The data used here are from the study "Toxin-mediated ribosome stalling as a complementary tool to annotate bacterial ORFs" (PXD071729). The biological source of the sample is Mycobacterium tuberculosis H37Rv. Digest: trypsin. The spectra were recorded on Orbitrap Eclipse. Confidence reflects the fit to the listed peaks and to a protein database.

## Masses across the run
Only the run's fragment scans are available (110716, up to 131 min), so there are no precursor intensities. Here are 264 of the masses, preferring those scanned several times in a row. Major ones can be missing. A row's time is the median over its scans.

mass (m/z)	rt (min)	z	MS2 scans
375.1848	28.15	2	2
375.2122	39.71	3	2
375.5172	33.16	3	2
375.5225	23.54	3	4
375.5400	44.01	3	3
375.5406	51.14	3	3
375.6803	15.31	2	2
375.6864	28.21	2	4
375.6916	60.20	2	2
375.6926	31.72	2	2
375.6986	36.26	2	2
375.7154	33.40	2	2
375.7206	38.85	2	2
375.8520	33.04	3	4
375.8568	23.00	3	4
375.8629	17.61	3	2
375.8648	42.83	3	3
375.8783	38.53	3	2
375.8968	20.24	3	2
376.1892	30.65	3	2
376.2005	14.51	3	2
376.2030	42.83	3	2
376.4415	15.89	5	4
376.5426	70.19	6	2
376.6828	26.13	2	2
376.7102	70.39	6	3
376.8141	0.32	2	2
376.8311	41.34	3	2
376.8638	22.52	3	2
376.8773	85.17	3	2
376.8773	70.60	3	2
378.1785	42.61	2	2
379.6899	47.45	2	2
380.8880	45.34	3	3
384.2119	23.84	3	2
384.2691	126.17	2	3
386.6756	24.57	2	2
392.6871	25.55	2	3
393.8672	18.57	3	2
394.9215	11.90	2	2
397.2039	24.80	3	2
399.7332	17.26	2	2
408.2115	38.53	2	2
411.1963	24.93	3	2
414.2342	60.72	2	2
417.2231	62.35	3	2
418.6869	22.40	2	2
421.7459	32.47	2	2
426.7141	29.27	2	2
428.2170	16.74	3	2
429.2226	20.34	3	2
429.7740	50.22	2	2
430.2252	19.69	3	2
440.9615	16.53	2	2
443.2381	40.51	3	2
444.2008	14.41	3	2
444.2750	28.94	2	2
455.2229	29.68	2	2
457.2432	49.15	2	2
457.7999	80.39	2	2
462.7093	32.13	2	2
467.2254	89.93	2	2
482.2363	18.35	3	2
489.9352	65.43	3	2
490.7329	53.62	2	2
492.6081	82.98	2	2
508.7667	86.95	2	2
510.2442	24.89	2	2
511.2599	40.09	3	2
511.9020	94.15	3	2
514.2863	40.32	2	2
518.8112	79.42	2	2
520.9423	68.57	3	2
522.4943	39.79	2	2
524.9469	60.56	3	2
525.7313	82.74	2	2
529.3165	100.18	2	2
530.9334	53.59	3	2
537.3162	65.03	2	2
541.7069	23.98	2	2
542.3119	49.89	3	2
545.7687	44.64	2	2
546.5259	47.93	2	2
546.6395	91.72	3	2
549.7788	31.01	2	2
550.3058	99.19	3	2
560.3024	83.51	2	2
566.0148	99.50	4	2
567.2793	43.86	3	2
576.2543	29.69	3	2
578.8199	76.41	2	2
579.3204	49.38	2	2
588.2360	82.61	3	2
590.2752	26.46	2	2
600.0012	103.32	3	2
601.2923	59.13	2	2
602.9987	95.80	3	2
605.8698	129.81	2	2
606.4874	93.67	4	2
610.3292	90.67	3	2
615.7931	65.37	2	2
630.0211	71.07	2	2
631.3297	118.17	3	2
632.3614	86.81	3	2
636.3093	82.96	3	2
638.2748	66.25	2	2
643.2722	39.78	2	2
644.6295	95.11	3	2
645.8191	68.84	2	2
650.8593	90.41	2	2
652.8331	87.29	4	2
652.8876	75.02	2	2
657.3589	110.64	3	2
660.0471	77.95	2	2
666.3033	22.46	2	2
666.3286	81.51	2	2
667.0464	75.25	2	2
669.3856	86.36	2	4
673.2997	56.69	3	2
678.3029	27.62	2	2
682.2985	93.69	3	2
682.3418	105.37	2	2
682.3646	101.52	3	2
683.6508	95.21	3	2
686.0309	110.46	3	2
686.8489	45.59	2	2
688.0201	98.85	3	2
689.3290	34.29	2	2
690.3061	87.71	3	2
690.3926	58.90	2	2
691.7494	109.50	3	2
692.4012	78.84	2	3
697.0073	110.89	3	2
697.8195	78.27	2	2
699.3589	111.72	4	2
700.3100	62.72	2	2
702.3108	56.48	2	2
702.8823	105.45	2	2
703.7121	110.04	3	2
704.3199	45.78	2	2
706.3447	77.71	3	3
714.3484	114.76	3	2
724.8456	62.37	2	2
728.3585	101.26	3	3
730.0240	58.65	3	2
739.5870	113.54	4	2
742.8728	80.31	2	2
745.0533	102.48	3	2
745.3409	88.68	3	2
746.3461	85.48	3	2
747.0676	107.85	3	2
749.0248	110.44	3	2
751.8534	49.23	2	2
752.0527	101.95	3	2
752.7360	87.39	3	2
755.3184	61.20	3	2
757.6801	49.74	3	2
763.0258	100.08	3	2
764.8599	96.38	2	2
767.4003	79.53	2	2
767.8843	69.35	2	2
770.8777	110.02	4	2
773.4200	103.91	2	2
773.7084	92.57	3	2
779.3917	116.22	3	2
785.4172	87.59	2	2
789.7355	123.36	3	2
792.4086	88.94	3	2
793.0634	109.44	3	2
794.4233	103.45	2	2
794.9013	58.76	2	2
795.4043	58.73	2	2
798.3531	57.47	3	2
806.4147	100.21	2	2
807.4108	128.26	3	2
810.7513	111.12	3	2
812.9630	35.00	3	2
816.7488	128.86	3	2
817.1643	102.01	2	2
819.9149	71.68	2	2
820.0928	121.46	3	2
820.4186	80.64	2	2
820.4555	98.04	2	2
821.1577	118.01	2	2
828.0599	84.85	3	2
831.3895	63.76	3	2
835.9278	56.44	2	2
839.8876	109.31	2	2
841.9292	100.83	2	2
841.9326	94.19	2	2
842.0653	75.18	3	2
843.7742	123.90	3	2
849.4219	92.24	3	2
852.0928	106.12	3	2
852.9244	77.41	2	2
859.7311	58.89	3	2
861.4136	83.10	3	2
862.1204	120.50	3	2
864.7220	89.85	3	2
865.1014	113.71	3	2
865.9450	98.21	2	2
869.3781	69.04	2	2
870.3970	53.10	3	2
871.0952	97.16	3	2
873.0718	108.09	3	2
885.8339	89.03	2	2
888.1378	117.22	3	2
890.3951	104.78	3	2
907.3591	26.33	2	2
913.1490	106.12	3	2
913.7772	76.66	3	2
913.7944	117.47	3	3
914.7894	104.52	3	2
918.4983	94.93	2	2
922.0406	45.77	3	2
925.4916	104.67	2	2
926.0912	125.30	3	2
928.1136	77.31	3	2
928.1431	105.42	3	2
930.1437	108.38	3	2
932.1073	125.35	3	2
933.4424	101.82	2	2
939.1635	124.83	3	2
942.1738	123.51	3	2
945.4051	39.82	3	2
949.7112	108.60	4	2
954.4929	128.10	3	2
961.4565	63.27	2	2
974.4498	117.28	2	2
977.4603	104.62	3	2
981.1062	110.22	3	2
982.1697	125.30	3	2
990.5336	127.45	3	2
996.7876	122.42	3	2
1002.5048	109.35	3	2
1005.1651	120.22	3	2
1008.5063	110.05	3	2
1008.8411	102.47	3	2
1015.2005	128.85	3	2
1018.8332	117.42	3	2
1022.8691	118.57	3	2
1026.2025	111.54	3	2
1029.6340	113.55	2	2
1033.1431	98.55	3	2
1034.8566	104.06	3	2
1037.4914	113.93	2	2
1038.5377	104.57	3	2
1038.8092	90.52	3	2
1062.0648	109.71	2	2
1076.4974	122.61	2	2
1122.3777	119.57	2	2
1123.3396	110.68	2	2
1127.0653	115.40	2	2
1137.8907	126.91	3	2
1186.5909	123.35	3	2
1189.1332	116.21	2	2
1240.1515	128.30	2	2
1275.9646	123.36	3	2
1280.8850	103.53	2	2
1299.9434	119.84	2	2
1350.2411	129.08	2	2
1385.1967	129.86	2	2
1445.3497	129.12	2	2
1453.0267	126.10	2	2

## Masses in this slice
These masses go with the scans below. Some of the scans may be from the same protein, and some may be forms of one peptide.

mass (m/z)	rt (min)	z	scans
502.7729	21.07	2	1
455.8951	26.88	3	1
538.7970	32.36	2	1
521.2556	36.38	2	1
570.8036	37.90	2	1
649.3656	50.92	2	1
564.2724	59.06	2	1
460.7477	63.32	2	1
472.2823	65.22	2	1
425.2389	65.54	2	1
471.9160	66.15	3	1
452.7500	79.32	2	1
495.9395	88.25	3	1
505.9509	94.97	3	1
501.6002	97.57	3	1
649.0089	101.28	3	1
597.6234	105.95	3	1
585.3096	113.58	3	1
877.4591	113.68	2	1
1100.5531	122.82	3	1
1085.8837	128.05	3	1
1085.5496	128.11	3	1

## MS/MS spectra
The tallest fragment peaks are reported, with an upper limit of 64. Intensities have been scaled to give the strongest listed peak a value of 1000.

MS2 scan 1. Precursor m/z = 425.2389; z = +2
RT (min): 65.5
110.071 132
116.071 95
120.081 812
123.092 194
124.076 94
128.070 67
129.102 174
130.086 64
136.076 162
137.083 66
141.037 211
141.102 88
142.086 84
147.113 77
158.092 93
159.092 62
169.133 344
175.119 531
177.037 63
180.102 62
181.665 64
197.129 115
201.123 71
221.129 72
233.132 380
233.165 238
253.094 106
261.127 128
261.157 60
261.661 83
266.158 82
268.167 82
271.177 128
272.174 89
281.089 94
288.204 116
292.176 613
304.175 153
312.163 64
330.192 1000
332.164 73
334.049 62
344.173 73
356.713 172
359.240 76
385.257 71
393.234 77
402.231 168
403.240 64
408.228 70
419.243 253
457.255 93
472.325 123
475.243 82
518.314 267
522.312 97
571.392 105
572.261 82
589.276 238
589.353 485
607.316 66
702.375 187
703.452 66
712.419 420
Best candidate: M[+15.9949]LAVMLR
Reliability: 99%
Also possible: none close
Assignments:
mz,ion
158.092,y1-NH3
175.119,y1
197.129,b2-CH4SO
233.132,a2
261.127,b2
268.167,b3-CH4SO
271.177,y2-NH3
288.204,y2
332.164,b3
419.243,y3
518.314,y4
589.353,y5

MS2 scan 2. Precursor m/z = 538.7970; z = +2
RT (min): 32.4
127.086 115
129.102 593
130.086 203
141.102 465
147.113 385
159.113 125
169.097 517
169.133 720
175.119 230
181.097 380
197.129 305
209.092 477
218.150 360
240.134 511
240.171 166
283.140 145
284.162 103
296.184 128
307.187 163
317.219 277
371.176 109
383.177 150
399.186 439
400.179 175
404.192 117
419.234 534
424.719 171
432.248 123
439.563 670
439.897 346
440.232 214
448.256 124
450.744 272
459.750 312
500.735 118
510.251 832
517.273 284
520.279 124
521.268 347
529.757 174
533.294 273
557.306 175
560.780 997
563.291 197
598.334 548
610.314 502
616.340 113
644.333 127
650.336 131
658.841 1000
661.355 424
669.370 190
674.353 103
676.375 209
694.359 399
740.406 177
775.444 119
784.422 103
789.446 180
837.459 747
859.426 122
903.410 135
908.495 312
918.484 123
Best candidate: APAPAAPTPQR
Reliability: 99%
Also possible: none close
Assignments:
mz,ion
141.102,a2
169.097,b2
175.119,y1
240.134,b3
419.234,y8++
598.334,y5
669.370,y6
740.406,y7
837.459,y8
908.495,y9
Probable co-eluting peptide: EPAPVSDEKQTDVAK (3+), giving y1 147.113, y2 218.150, y3 317.219, y4 432.248, y5 533.294, y6 661.355, y7 789.446, y8 918.484

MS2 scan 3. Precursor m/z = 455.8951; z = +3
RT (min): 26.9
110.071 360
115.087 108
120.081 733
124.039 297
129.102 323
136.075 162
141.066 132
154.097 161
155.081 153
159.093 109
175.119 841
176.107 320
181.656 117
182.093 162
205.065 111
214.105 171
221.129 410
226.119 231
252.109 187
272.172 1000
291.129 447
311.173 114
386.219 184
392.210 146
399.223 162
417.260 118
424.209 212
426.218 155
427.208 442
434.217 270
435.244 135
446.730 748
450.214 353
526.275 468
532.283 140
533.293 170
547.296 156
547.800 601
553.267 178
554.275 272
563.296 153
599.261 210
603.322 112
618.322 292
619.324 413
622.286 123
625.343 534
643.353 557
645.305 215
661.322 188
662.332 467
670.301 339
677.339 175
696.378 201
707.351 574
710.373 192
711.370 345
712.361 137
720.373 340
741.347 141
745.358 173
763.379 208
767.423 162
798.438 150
Best candidate: HNVTM[+15.9949]AAVVHDR
Reliability: 99%
Also possible: none close
Assignments:
mz,ion
110.071,imm(H)
175.119,y1
214.105,y3++
252.109,b2
291.129,b5-H2O++
427.208,y3
434.217,b4-H2O
450.214,precursor-NH3+++
526.275,y4
599.261,b5
625.343,y5
670.301,b6
677.339,b7-CH4SO
696.378,y6
741.347,b7
767.423,y7

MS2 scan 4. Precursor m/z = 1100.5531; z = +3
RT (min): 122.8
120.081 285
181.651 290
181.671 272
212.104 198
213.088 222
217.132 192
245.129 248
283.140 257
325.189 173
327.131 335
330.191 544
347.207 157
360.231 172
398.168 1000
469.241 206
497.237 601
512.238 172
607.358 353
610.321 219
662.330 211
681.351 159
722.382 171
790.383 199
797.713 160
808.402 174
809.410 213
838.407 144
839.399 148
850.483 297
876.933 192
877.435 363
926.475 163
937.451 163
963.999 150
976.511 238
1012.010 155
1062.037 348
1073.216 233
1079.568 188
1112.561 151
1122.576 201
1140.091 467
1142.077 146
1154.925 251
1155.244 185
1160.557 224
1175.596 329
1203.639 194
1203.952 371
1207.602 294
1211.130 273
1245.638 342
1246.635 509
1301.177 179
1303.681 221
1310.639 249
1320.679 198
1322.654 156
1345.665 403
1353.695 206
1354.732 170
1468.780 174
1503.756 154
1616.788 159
Best candidate: DPNAVLAEGLN[+0.9840]FDQFSLFLQNDKDFLATR
Reliability: 55%
Also possible: DPNAVLAEGLNFDQFSLFLQNDKDFLATR isolated at M+1, probability 20%; DPNAVLAEGLNFDQ[+0.9840]FSLFLQNDKDFLATR, probability 15%
Assignments under the best match:
mz,ion
120.081,imm(F)
213.088,b2
283.140,internal-PNA
327.131,b3
347.207,y3
398.168,b4
469.241,a5
497.237,b5
607.358,y5
610.321,b6
681.351,b7
722.382,y6
850.483,y7
1079.568,y9
1160.557,y19++
1207.602,y10
1245.638,y21++
1303.681,y11-NH3
1320.679,y11
1345.665,y23++
1503.756,b27-H2O++

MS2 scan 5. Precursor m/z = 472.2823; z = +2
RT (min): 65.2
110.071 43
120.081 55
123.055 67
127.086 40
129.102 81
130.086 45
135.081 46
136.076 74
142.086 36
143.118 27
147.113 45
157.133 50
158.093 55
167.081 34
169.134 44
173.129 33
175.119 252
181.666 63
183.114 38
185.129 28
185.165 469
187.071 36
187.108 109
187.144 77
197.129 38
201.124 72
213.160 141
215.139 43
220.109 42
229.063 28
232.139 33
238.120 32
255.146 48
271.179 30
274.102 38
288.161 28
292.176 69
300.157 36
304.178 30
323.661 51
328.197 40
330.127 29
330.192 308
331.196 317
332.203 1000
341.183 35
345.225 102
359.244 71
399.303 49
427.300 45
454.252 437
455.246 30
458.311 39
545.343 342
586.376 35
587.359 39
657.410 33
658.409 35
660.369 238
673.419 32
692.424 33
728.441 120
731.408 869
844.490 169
Best candidate: VLADSIGLR
Reliability: 99%
Also possible: none close
Assignments:
mz,ion
158.093,y1-NH3
175.119,y1
185.165,a2
213.160,b2
271.179,y2-NH3
274.102,internal-ADS
300.157,internal-LAD
328.197,y3-NH3
345.225,y3
458.311,y4
545.343,y5
660.369,y6
731.408,y7
844.490,y8

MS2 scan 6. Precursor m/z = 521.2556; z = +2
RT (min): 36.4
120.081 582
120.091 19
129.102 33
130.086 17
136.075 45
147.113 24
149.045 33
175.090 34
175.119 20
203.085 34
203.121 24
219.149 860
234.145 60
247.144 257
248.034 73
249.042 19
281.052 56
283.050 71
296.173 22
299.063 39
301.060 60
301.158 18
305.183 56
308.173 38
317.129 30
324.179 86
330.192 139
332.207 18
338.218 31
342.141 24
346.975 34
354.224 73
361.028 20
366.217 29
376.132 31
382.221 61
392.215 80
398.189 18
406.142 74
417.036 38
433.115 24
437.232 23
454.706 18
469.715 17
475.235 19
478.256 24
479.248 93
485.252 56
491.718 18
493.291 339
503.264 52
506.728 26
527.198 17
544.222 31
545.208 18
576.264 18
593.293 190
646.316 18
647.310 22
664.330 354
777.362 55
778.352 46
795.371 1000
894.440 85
Best candidate: FVMANSSASK
Reliability: 99%
Also possible: none close
Assignments:
mz,ion
120.081,imm(F)
129.102,y1-H2O
130.086,y1-NH3
147.113,y1
175.090,internal-MA-CO
203.085,internal-MA
219.149,a2
234.145,y2
247.144,b2
305.183,y3
317.129,internal-MAN
392.215,y4
398.189,y8++
479.248,y5
576.264,y6-NH3
593.293,y6
646.316,y7-H2O
647.310,y7-NH3
664.330,y7
777.362,y8-H2O
795.371,y8
894.440,y9

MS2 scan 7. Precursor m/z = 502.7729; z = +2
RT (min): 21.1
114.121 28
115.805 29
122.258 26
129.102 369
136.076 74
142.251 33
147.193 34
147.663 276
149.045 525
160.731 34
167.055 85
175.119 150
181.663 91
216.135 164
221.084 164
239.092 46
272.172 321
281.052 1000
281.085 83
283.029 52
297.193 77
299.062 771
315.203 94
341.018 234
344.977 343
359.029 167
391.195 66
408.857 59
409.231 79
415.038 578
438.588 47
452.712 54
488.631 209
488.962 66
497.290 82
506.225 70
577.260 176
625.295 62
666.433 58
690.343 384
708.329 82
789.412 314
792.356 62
Best candidate: SKVIADSER
Reliability: 99%
Also possible: none close
Assignments:
mz,ion
175.119,y1
216.135,b2
297.193,b3-H2O
315.203,b3
391.195,y3
506.225,y4
577.260,y5
690.343,y6
789.412,y7

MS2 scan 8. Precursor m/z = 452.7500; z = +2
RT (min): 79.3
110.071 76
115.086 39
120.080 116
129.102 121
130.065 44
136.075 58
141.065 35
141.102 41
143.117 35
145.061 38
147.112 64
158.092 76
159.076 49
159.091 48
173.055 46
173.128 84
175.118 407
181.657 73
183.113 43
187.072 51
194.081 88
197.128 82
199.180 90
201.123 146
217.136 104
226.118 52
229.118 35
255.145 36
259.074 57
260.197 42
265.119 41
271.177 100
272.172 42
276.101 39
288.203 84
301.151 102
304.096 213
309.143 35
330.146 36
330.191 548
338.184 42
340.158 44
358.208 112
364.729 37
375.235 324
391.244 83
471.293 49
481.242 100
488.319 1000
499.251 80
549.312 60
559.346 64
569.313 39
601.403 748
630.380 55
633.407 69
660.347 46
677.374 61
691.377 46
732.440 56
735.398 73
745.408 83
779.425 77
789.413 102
Best candidate: DGMIISLR
Reliability: 99%
Also possible: none close
Assignments:
mz,ion
145.061,a2
158.092,y1-NH3
173.055,b2
173.128,internal-IS-CO
175.118,y1
183.113,internal-IS-H2O
201.123,internal-IS
271.177,y2-NH3
276.101,a3
288.203,y2
304.096,b3
358.208,y3-NH3
375.235,y3
471.293,y4-NH3
488.319,y4
601.403,y5
732.440,y6
Probable co-eluting peptide: KGDPTLDAGELLK (3+), giving y1 147.112, y2 260.197, b3 301.151, b5 499.251, y5 559.346, y6 630.380, y7 745.408

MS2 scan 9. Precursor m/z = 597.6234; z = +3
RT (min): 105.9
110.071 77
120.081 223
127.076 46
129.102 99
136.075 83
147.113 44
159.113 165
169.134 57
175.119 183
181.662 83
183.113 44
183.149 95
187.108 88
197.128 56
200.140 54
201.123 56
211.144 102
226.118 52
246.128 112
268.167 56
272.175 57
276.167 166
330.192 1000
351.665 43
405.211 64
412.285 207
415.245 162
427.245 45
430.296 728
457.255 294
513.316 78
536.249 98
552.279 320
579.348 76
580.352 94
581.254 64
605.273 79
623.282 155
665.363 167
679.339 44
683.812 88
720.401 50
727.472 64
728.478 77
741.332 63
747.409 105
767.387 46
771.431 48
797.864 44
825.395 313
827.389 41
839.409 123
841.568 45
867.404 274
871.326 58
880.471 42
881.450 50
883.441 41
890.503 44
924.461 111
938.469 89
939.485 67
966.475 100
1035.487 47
Best candidate: TRYDSPFVC[+57.0215]IFETR
Reliability: 99%
Also possible: none close
Assignments:
mz,ion
120.081,imm(F)
136.075,imm(Y)
175.119,y1
276.167,y2
351.665,b6-H2O++
405.211,y3
536.249,b4
552.279,y4
605.273,b5-H2O
623.282,b5
665.363,y5
825.395,y6
839.409,a7
867.404,b7
924.461,y7
966.475,b8

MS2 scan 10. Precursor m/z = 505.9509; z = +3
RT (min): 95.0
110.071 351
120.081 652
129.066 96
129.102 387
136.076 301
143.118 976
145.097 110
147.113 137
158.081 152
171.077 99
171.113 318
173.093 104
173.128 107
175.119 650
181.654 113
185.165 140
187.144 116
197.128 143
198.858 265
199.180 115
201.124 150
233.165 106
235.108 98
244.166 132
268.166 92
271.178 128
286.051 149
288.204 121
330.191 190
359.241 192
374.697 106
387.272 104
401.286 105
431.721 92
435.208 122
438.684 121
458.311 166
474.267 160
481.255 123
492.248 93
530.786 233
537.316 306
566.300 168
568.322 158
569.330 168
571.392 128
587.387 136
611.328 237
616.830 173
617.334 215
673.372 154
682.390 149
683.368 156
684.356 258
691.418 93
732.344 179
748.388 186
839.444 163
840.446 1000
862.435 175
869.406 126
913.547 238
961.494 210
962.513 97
Best candidate: AVLTAVVNHHDALR
Reliability: 99%
Also possible: none close
Assignments:
mz,ion
110.071,imm(H)
143.118,a2
171.113,b2
175.119,y1
271.178,y2-NH3
288.204,y2
359.241,y3
374.697,y6++
431.721,y7++
474.267,y4
481.255,y8++
530.786,y9++
566.300,y10++
611.328,y5
616.830,y11++
617.334,y11++ 13C
673.372,y12++
748.388,y6
862.435,y7
961.494,y8

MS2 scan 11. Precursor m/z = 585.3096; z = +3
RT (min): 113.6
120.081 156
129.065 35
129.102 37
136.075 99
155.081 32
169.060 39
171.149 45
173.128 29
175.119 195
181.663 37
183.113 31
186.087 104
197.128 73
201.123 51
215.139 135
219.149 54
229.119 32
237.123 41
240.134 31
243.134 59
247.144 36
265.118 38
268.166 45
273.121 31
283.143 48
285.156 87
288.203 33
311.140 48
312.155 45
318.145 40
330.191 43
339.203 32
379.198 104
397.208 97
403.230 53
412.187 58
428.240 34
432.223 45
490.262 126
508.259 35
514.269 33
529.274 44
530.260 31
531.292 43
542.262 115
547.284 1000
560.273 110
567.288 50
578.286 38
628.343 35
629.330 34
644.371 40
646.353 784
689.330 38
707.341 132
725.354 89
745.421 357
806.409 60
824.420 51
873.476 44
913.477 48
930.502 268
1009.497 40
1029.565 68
Best candidate: ELATYFVGQVVGSLDR
Reliability: 99%
Also possible: none close
Assignments:
mz,ion
120.081,imm(F)
136.075,imm(Y)
173.128,internal-SL-CO
175.119,y1
183.113,internal-SL-H2O
186.087,internal-GQ
201.123,internal-SL
215.139,a2
219.149,internal-FV-CO
229.119,internal-LD
237.123,y4-NH3++
243.134,b2
247.144,internal-FV
265.118,internal-TY
273.121,y2-NH3
283.143,internal-YF-CO
285.156,internal-VGQ
311.140,internal-YF
397.208,b4-H2O
403.230,y3
412.187,internal-TYF
428.240,y8-H2O++
432.223,internal-FVGQ
490.262,y4
529.274,y5-H2O
530.260,y5-NH3
547.284,y5
560.273,b5-H2O
578.286,b5
628.343,y6-H2O
629.330,y6-NH3
646.353,y6
707.341,b6-H2O
725.354,b6
745.421,y7
806.409,b7-H2O
824.420,b7
873.476,y8
913.477,y9-NH3
930.502,y9
1009.497,b9
1029.565,y10

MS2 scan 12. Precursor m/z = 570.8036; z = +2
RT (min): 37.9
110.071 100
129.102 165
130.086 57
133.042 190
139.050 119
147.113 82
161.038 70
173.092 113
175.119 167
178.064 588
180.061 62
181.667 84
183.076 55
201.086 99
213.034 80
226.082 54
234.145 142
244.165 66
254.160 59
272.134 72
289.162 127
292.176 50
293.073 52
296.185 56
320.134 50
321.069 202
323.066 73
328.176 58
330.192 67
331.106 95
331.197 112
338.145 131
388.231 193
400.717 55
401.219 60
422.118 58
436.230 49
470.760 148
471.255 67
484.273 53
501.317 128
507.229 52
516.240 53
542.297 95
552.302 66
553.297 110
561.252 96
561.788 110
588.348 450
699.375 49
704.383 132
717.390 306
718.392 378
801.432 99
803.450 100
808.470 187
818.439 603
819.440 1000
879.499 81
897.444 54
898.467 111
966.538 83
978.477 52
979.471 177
Best candidate: SSSAGGLHISPK
Reliability: 90%
Also possible: none close
Assignments:
mz,ion
110.071,imm(H)
129.102,y1-H2O
130.086,y1-NH3
147.113,y1
244.165,y2
331.197,y3
561.788,precursor-H2O++
808.470,y8
879.499,y9
897.444,b10
966.538,y10
Probable co-eluting peptide: C[+57.0215]C[+57.0215]TESLVNR (2+), giving y1 175.119, y2 289.162, b2 321.069, y3 388.231, b3 422.118, y4 501.317, y5 588.348, y6 717.390, y7 818.439

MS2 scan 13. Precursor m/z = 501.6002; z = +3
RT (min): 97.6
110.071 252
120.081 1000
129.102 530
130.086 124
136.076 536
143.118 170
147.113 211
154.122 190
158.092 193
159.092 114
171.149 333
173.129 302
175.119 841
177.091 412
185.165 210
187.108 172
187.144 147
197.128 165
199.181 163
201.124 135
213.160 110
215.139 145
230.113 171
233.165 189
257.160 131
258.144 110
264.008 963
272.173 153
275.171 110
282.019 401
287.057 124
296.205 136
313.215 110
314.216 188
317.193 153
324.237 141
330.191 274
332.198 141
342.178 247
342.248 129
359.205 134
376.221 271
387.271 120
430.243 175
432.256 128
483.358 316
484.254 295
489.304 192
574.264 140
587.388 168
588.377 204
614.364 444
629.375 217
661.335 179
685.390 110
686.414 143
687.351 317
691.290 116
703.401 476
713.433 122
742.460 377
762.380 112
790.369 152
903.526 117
Best candidate: FADELDVVLAAPSR
Reliability: 90%
Also possible: none close
Assignments:
mz,ion
120.081,imm(F)
158.092,y1-NH3
175.119,y1
342.178,y3-NH3
359.205,y3
430.243,y4
484.254,y5-NH3
614.364,y6
691.290,b6
713.433,y7
790.369,b7
Probable co-eluting peptide: MNKAELIDVLTQK (3+), giving y1 147.113, y2 275.171, y3 376.221, y4 489.304, b5 574.264, y5 588.377, b6 687.351, y6 703.401

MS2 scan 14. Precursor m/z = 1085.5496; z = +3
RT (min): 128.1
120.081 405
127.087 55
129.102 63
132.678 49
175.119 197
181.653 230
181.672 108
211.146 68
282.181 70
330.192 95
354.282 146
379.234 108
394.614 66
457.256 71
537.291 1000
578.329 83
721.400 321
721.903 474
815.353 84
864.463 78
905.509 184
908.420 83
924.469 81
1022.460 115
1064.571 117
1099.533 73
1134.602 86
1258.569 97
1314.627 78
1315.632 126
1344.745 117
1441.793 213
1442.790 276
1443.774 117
Best candidate: APLLDGIDEFDAGFFGFPPLAAQVLDPQHR isolated at M+1
Reliability: 90%
Also possible: none close
Assignments:
mz,ion
120.081,imm(F)
175.119,y1
211.146,internal-PL
282.181,b3
379.234,internal-PPLA
537.291,y4
578.329,internal-PPLAAQ
721.400,y13++
721.903,y13++ 13C
864.463,y7
924.469,b9
1134.602,y10
1314.627,b13
1315.632,b13 13C
1344.745,y12
1441.793,y13
1442.790,y13 13C

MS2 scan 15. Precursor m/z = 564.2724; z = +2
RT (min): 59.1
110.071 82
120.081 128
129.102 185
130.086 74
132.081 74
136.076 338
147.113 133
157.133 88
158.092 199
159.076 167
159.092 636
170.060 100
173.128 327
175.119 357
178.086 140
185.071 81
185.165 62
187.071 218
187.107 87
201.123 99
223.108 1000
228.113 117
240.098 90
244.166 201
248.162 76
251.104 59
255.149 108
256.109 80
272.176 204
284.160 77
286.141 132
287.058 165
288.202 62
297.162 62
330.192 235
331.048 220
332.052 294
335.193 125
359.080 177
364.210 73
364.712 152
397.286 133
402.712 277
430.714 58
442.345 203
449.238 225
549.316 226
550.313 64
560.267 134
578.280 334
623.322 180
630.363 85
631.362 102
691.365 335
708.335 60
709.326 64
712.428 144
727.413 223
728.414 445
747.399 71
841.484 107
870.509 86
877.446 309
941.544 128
Best candidate: SYWIENSTK
Reliability: 99%
Also possible: none close
Assignments:
mz,ion
129.102,y1-H2O
130.086,y1-NH3
136.076,imm(Y)
147.113,y1
159.092,imm(W)
223.108,a2
248.162,y2
251.104,b2
335.193,y3
430.714,y7-NH3++
449.238,y4
560.267,y5-H2O
578.280,y5
691.365,y6
877.446,y7

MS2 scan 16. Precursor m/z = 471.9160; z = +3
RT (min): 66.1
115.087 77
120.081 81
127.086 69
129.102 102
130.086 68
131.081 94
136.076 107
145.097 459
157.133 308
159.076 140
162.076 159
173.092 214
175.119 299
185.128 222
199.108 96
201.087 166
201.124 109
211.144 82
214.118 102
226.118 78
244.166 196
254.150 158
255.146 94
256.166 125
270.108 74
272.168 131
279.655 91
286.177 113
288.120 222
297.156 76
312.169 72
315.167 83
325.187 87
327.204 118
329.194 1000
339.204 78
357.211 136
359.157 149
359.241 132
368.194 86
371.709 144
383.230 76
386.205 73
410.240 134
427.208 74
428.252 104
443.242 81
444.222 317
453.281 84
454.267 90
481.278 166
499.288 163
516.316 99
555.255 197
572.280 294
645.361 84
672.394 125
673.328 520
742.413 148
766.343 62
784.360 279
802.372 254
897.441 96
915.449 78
Best candidate: TALAAALETQDGPR
Reliability: 99%
Also possible: none close
Assignments:
mz,ion
145.097,a2
157.133,internal-AL-CO
173.092,b2
175.119,y1
185.128,internal-AL
214.118,internal-AAA
255.146,y2-NH3
256.166,internal-ALA
270.108,internal-DGP
286.177,b3
312.169,y3-NH3
327.204,internal-ALAA
329.194,y3
339.204,b4-H2O
357.211,b4
359.157,internal-ETQ
410.240,b5-H2O
428.252,b5
444.222,y4
481.278,b6-H2O
499.288,b6
555.255,y5-NH3
572.280,y5
673.328,y6
784.360,y7-H2O
802.372,y7
897.441,y8-H2O
915.449,y8

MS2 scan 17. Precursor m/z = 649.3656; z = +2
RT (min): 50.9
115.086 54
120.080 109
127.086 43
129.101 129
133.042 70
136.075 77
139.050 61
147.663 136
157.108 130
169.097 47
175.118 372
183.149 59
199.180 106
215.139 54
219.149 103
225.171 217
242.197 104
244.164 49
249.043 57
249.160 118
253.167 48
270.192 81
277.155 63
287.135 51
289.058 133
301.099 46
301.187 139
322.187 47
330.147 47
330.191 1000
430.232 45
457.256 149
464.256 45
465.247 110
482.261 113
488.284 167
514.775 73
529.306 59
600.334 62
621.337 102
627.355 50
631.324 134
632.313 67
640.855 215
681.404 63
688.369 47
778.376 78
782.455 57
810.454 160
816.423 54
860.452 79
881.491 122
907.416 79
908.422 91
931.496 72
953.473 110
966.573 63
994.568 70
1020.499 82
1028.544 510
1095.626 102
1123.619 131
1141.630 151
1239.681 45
Best candidate: RIPAATAEALER
Reliability: 99%
Also possible: none close
Assignments:
mz,ion
157.108,y1-H2O
175.118,y1
242.197,a2
253.167,b2-NH3
270.192,b2
287.135,y2-NH3
488.284,y4
514.775,y10++
640.855,precursor-NH3++
681.404,b7
688.369,y6
782.455,a8
810.454,b8
860.452,y8
881.491,b9
931.496,y9
966.573,a10
994.568,b10
1028.544,y10
1095.626,a11
1123.619,b11
1141.630,y11

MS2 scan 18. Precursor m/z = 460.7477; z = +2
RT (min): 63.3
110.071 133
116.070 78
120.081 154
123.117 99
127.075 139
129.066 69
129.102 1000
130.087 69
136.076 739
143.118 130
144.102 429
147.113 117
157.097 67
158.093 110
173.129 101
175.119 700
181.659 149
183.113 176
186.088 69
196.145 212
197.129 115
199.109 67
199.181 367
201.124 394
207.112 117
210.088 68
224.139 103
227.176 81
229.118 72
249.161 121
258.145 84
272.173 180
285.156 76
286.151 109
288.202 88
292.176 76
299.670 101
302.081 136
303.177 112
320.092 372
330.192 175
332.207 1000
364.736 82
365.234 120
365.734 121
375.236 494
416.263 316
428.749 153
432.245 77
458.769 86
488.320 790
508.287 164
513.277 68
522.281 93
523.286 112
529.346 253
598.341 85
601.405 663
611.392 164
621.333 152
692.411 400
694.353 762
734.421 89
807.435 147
Against scan 8, the neutral mass is about 16.00 Da heavier. Shared peaks include scan 8's y1, y2, y3, y4 and y5. Shifted by that mass: that scan's b3 to 320.092.
Best candidate: DGM[+15.9949]IISLR
Reliability: 99%
Also possible: none close
Assignments:
mz,ion
158.093,y1-NH3
175.119,y1
288.202,y2
302.081,b3-H2O
320.092,b3
375.236,y3
428.749,precursor-CH4SO++
488.320,y4
601.405,y5

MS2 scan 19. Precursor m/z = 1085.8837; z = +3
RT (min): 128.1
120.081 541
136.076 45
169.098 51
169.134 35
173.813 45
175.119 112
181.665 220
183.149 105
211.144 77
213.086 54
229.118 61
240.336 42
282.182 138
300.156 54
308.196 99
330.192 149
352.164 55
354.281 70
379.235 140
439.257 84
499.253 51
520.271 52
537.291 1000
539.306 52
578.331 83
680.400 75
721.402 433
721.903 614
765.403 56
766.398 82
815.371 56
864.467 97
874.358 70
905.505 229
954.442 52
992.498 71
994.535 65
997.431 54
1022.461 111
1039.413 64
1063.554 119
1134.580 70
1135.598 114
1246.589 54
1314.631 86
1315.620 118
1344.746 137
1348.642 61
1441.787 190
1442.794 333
Best candidate: APLLDGIDEFDAGFFGFPPLAAQVLDPQHR isolated at M+2
Reliability: 90%
Also possible: none close
Assignments:
mz,ion
120.081,imm(F)
169.098,b2
175.119,y1
183.149,internal-PL-CO
211.144,internal-PL
213.086,internal-DP
229.118,internal-LD
282.182,b3
308.196,internal-PPL
352.164,internal-GFF
379.235,internal-PPLA
439.257,internal-PLLD
520.271,y4-NH3
537.291,y4
578.331,internal-PPLAAQ
680.400,b7
721.402,y13++
721.903,y13++ 13C
765.403,y6
864.467,y7
1063.554,y9
1314.631,b13
1344.746,y12
1441.787,y13
1442.794,y13 13C

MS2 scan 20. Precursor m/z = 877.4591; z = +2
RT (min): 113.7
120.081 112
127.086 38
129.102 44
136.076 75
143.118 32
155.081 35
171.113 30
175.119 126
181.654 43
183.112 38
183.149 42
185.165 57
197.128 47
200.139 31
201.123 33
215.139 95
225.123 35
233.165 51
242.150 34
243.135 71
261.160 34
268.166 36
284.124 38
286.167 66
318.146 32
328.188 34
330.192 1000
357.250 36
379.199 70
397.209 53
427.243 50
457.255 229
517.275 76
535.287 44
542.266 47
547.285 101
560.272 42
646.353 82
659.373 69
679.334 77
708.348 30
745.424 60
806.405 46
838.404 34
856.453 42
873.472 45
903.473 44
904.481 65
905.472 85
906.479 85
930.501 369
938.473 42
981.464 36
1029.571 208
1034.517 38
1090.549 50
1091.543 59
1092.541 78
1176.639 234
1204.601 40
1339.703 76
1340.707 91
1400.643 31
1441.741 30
The same neutral mass as scan 11, in a different charge state and at about the same time. Shared peaks include scan 11's b2, y1, y5, y6, y7, y8, y9 and y10.
Best candidate: ELATYFVGQVVGSLDR
Reliability: 99%
Also possible: none close
Assignments:
mz,ion
120.081,imm(F)
136.076,imm(Y)
175.119,y1
215.139,a2
225.123,b2-H2O
243.135,b2
397.209,b4-H2O
547.285,y5
560.272,b5-H2O
646.353,y6
745.424,y7
806.405,b7-H2O
856.453,y8-NH3
873.472,y8
930.501,y9
1029.571,y10
1090.549,b10-H2O
1091.543,b10-NH3
1092.541,b10-NH3 13C
1176.639,y11
1339.703,y12
1340.707,y12 13C

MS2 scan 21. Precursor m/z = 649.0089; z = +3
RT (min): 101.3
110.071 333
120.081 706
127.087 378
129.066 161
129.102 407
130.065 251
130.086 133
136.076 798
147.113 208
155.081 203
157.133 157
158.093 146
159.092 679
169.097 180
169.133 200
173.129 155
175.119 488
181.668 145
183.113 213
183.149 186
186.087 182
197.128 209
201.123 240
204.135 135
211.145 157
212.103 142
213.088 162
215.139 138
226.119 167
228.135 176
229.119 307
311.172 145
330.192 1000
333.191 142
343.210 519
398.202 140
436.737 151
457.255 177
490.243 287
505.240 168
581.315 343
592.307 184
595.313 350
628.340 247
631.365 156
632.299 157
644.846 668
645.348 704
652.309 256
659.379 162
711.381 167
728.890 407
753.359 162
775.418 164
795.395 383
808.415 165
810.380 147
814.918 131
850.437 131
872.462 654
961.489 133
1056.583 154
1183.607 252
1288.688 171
Best candidate: FREQPHPSPIVPAWGQV
Reliability: 90%
Also possible: none close
Assignments:
mz,ion
110.071,imm(H)
120.081,imm(F)
159.092,imm(W)
228.135,y2-H2O
229.119,y2-NH3
398.202,b6++
490.243,b8++
595.313,b10++
644.846,b11++
645.348,b11++ 13C
728.890,b13++
795.395,b6
850.437,b15++
1288.688,b11

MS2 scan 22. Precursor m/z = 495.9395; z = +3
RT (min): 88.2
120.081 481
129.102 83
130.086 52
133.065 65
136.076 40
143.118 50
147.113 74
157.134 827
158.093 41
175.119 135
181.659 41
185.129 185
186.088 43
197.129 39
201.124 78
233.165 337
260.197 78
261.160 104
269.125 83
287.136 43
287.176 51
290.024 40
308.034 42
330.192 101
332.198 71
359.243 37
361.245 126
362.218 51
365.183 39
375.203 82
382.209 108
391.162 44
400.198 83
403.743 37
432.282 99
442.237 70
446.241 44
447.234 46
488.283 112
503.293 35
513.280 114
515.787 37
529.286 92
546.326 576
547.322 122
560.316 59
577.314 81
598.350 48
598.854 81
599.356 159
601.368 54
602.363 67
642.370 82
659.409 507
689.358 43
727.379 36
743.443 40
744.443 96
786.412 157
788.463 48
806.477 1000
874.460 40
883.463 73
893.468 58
Best candidate: RNELVDGTIEAIR
Reliability: 90%
Also possible: none close
Assignments:
mz,ion
158.093,y1-NH3
175.119,y1
359.243,y3
400.198,b3
488.283,y4
513.280,b4
601.368,y5
727.379,b6
874.460,y8
Probable co-eluting peptide: ALFINATLK (2+), giving y1 147.113, b2 185.129, y2 260.197, b3 332.198, y3 361.245, y4 432.282, y5 546.326, y6 659.409, y7 806.477

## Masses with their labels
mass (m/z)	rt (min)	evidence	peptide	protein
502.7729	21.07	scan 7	SKVIADSER	Rv0472c
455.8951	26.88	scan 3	HNVTM[+15.9949]AAVVHDR	ppsE
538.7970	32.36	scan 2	APAPAAPTPQR	pknI
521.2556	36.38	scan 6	FVMANSSASK	Rv0472c
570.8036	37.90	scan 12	SSSAGGLHISPK	Rv1533
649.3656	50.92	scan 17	RIPAATAEALER	ppsE
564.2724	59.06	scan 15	SYWIENSTK	ppsE
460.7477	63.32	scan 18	DGM[+15.9949]IISLR	SnoaL-like domain-containing protein (P96818)
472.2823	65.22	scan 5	VLADSIGLR	histidine kinase (Q93IG6)
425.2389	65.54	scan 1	M[+15.9949]LAVMLR	Rv0472c
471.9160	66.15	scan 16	TALAAALETQDGPR	ppsE
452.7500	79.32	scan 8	DGMIISLR	SnoaL-like domain-containing protein (P96818)
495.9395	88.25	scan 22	RNELVDGTIEAIR	Rv0472c
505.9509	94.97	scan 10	AVLTAVVNHHDALR	ppsE
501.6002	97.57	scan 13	FADELDVVLAAPSR	ppsE
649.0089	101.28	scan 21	FREQPHPSPIVPAWGQV	Rv0472c
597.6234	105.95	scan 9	TRYDSPFVC[+57.0215]IFETR	SnoaL-like domain-containing protein (P96818)
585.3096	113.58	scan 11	ELATYFVGQVVGSLDR	Rv1533
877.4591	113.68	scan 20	ELATYFVGQVVGSLDR	Rv1533
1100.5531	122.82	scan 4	DPNAVLAEGLN[+0.9840]FDQFSLFLQNDKDFLATR (uncertain)	ppsE
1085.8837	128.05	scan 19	APLLDGIDEFDAGFFGFPPLAAQVLDPQHR isolated at M+2	ppsE
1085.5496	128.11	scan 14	APLLDGIDEFDAGFFGFPPLAAQVLDPQHR isolated at M+1	ppsE

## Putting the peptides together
- Scans 1, 6, 7, 21 and 22: 5 peptides of Uncharacterized HTH-type transcriptional regulator Rv0472c (Rv0472c, P9WMD9). These scans cover residues 27-39, 122-140, 145-151 and 218-234 of its 234 residues.
- Scans 3, 4, 10, 13, 14, 15, 16, 17 and 19: 8 peptides of Phenolphthiocerol/phthiocerol polyketide synthase subunit E (ppsE, P9WQE1). These scans cover residues 64-93, 138-166, 473-486, 500-511, 797-810, 1058-1071, 1211-1219 and 1433-1444 of its 1488 residues.
- Scans 8, 9 and 18: 2 peptides of SnoaL-like domain-containing protein (Rv0141c, P96818). These scans cover residues 93-114 of its 136 residues.
- Scans 11, 12 and 20: 2 peptides of Putative monooxygenase Rv1533 (Rv1533, O06179). These scans cover residues 116-127 and 332-347 of its 375 residues.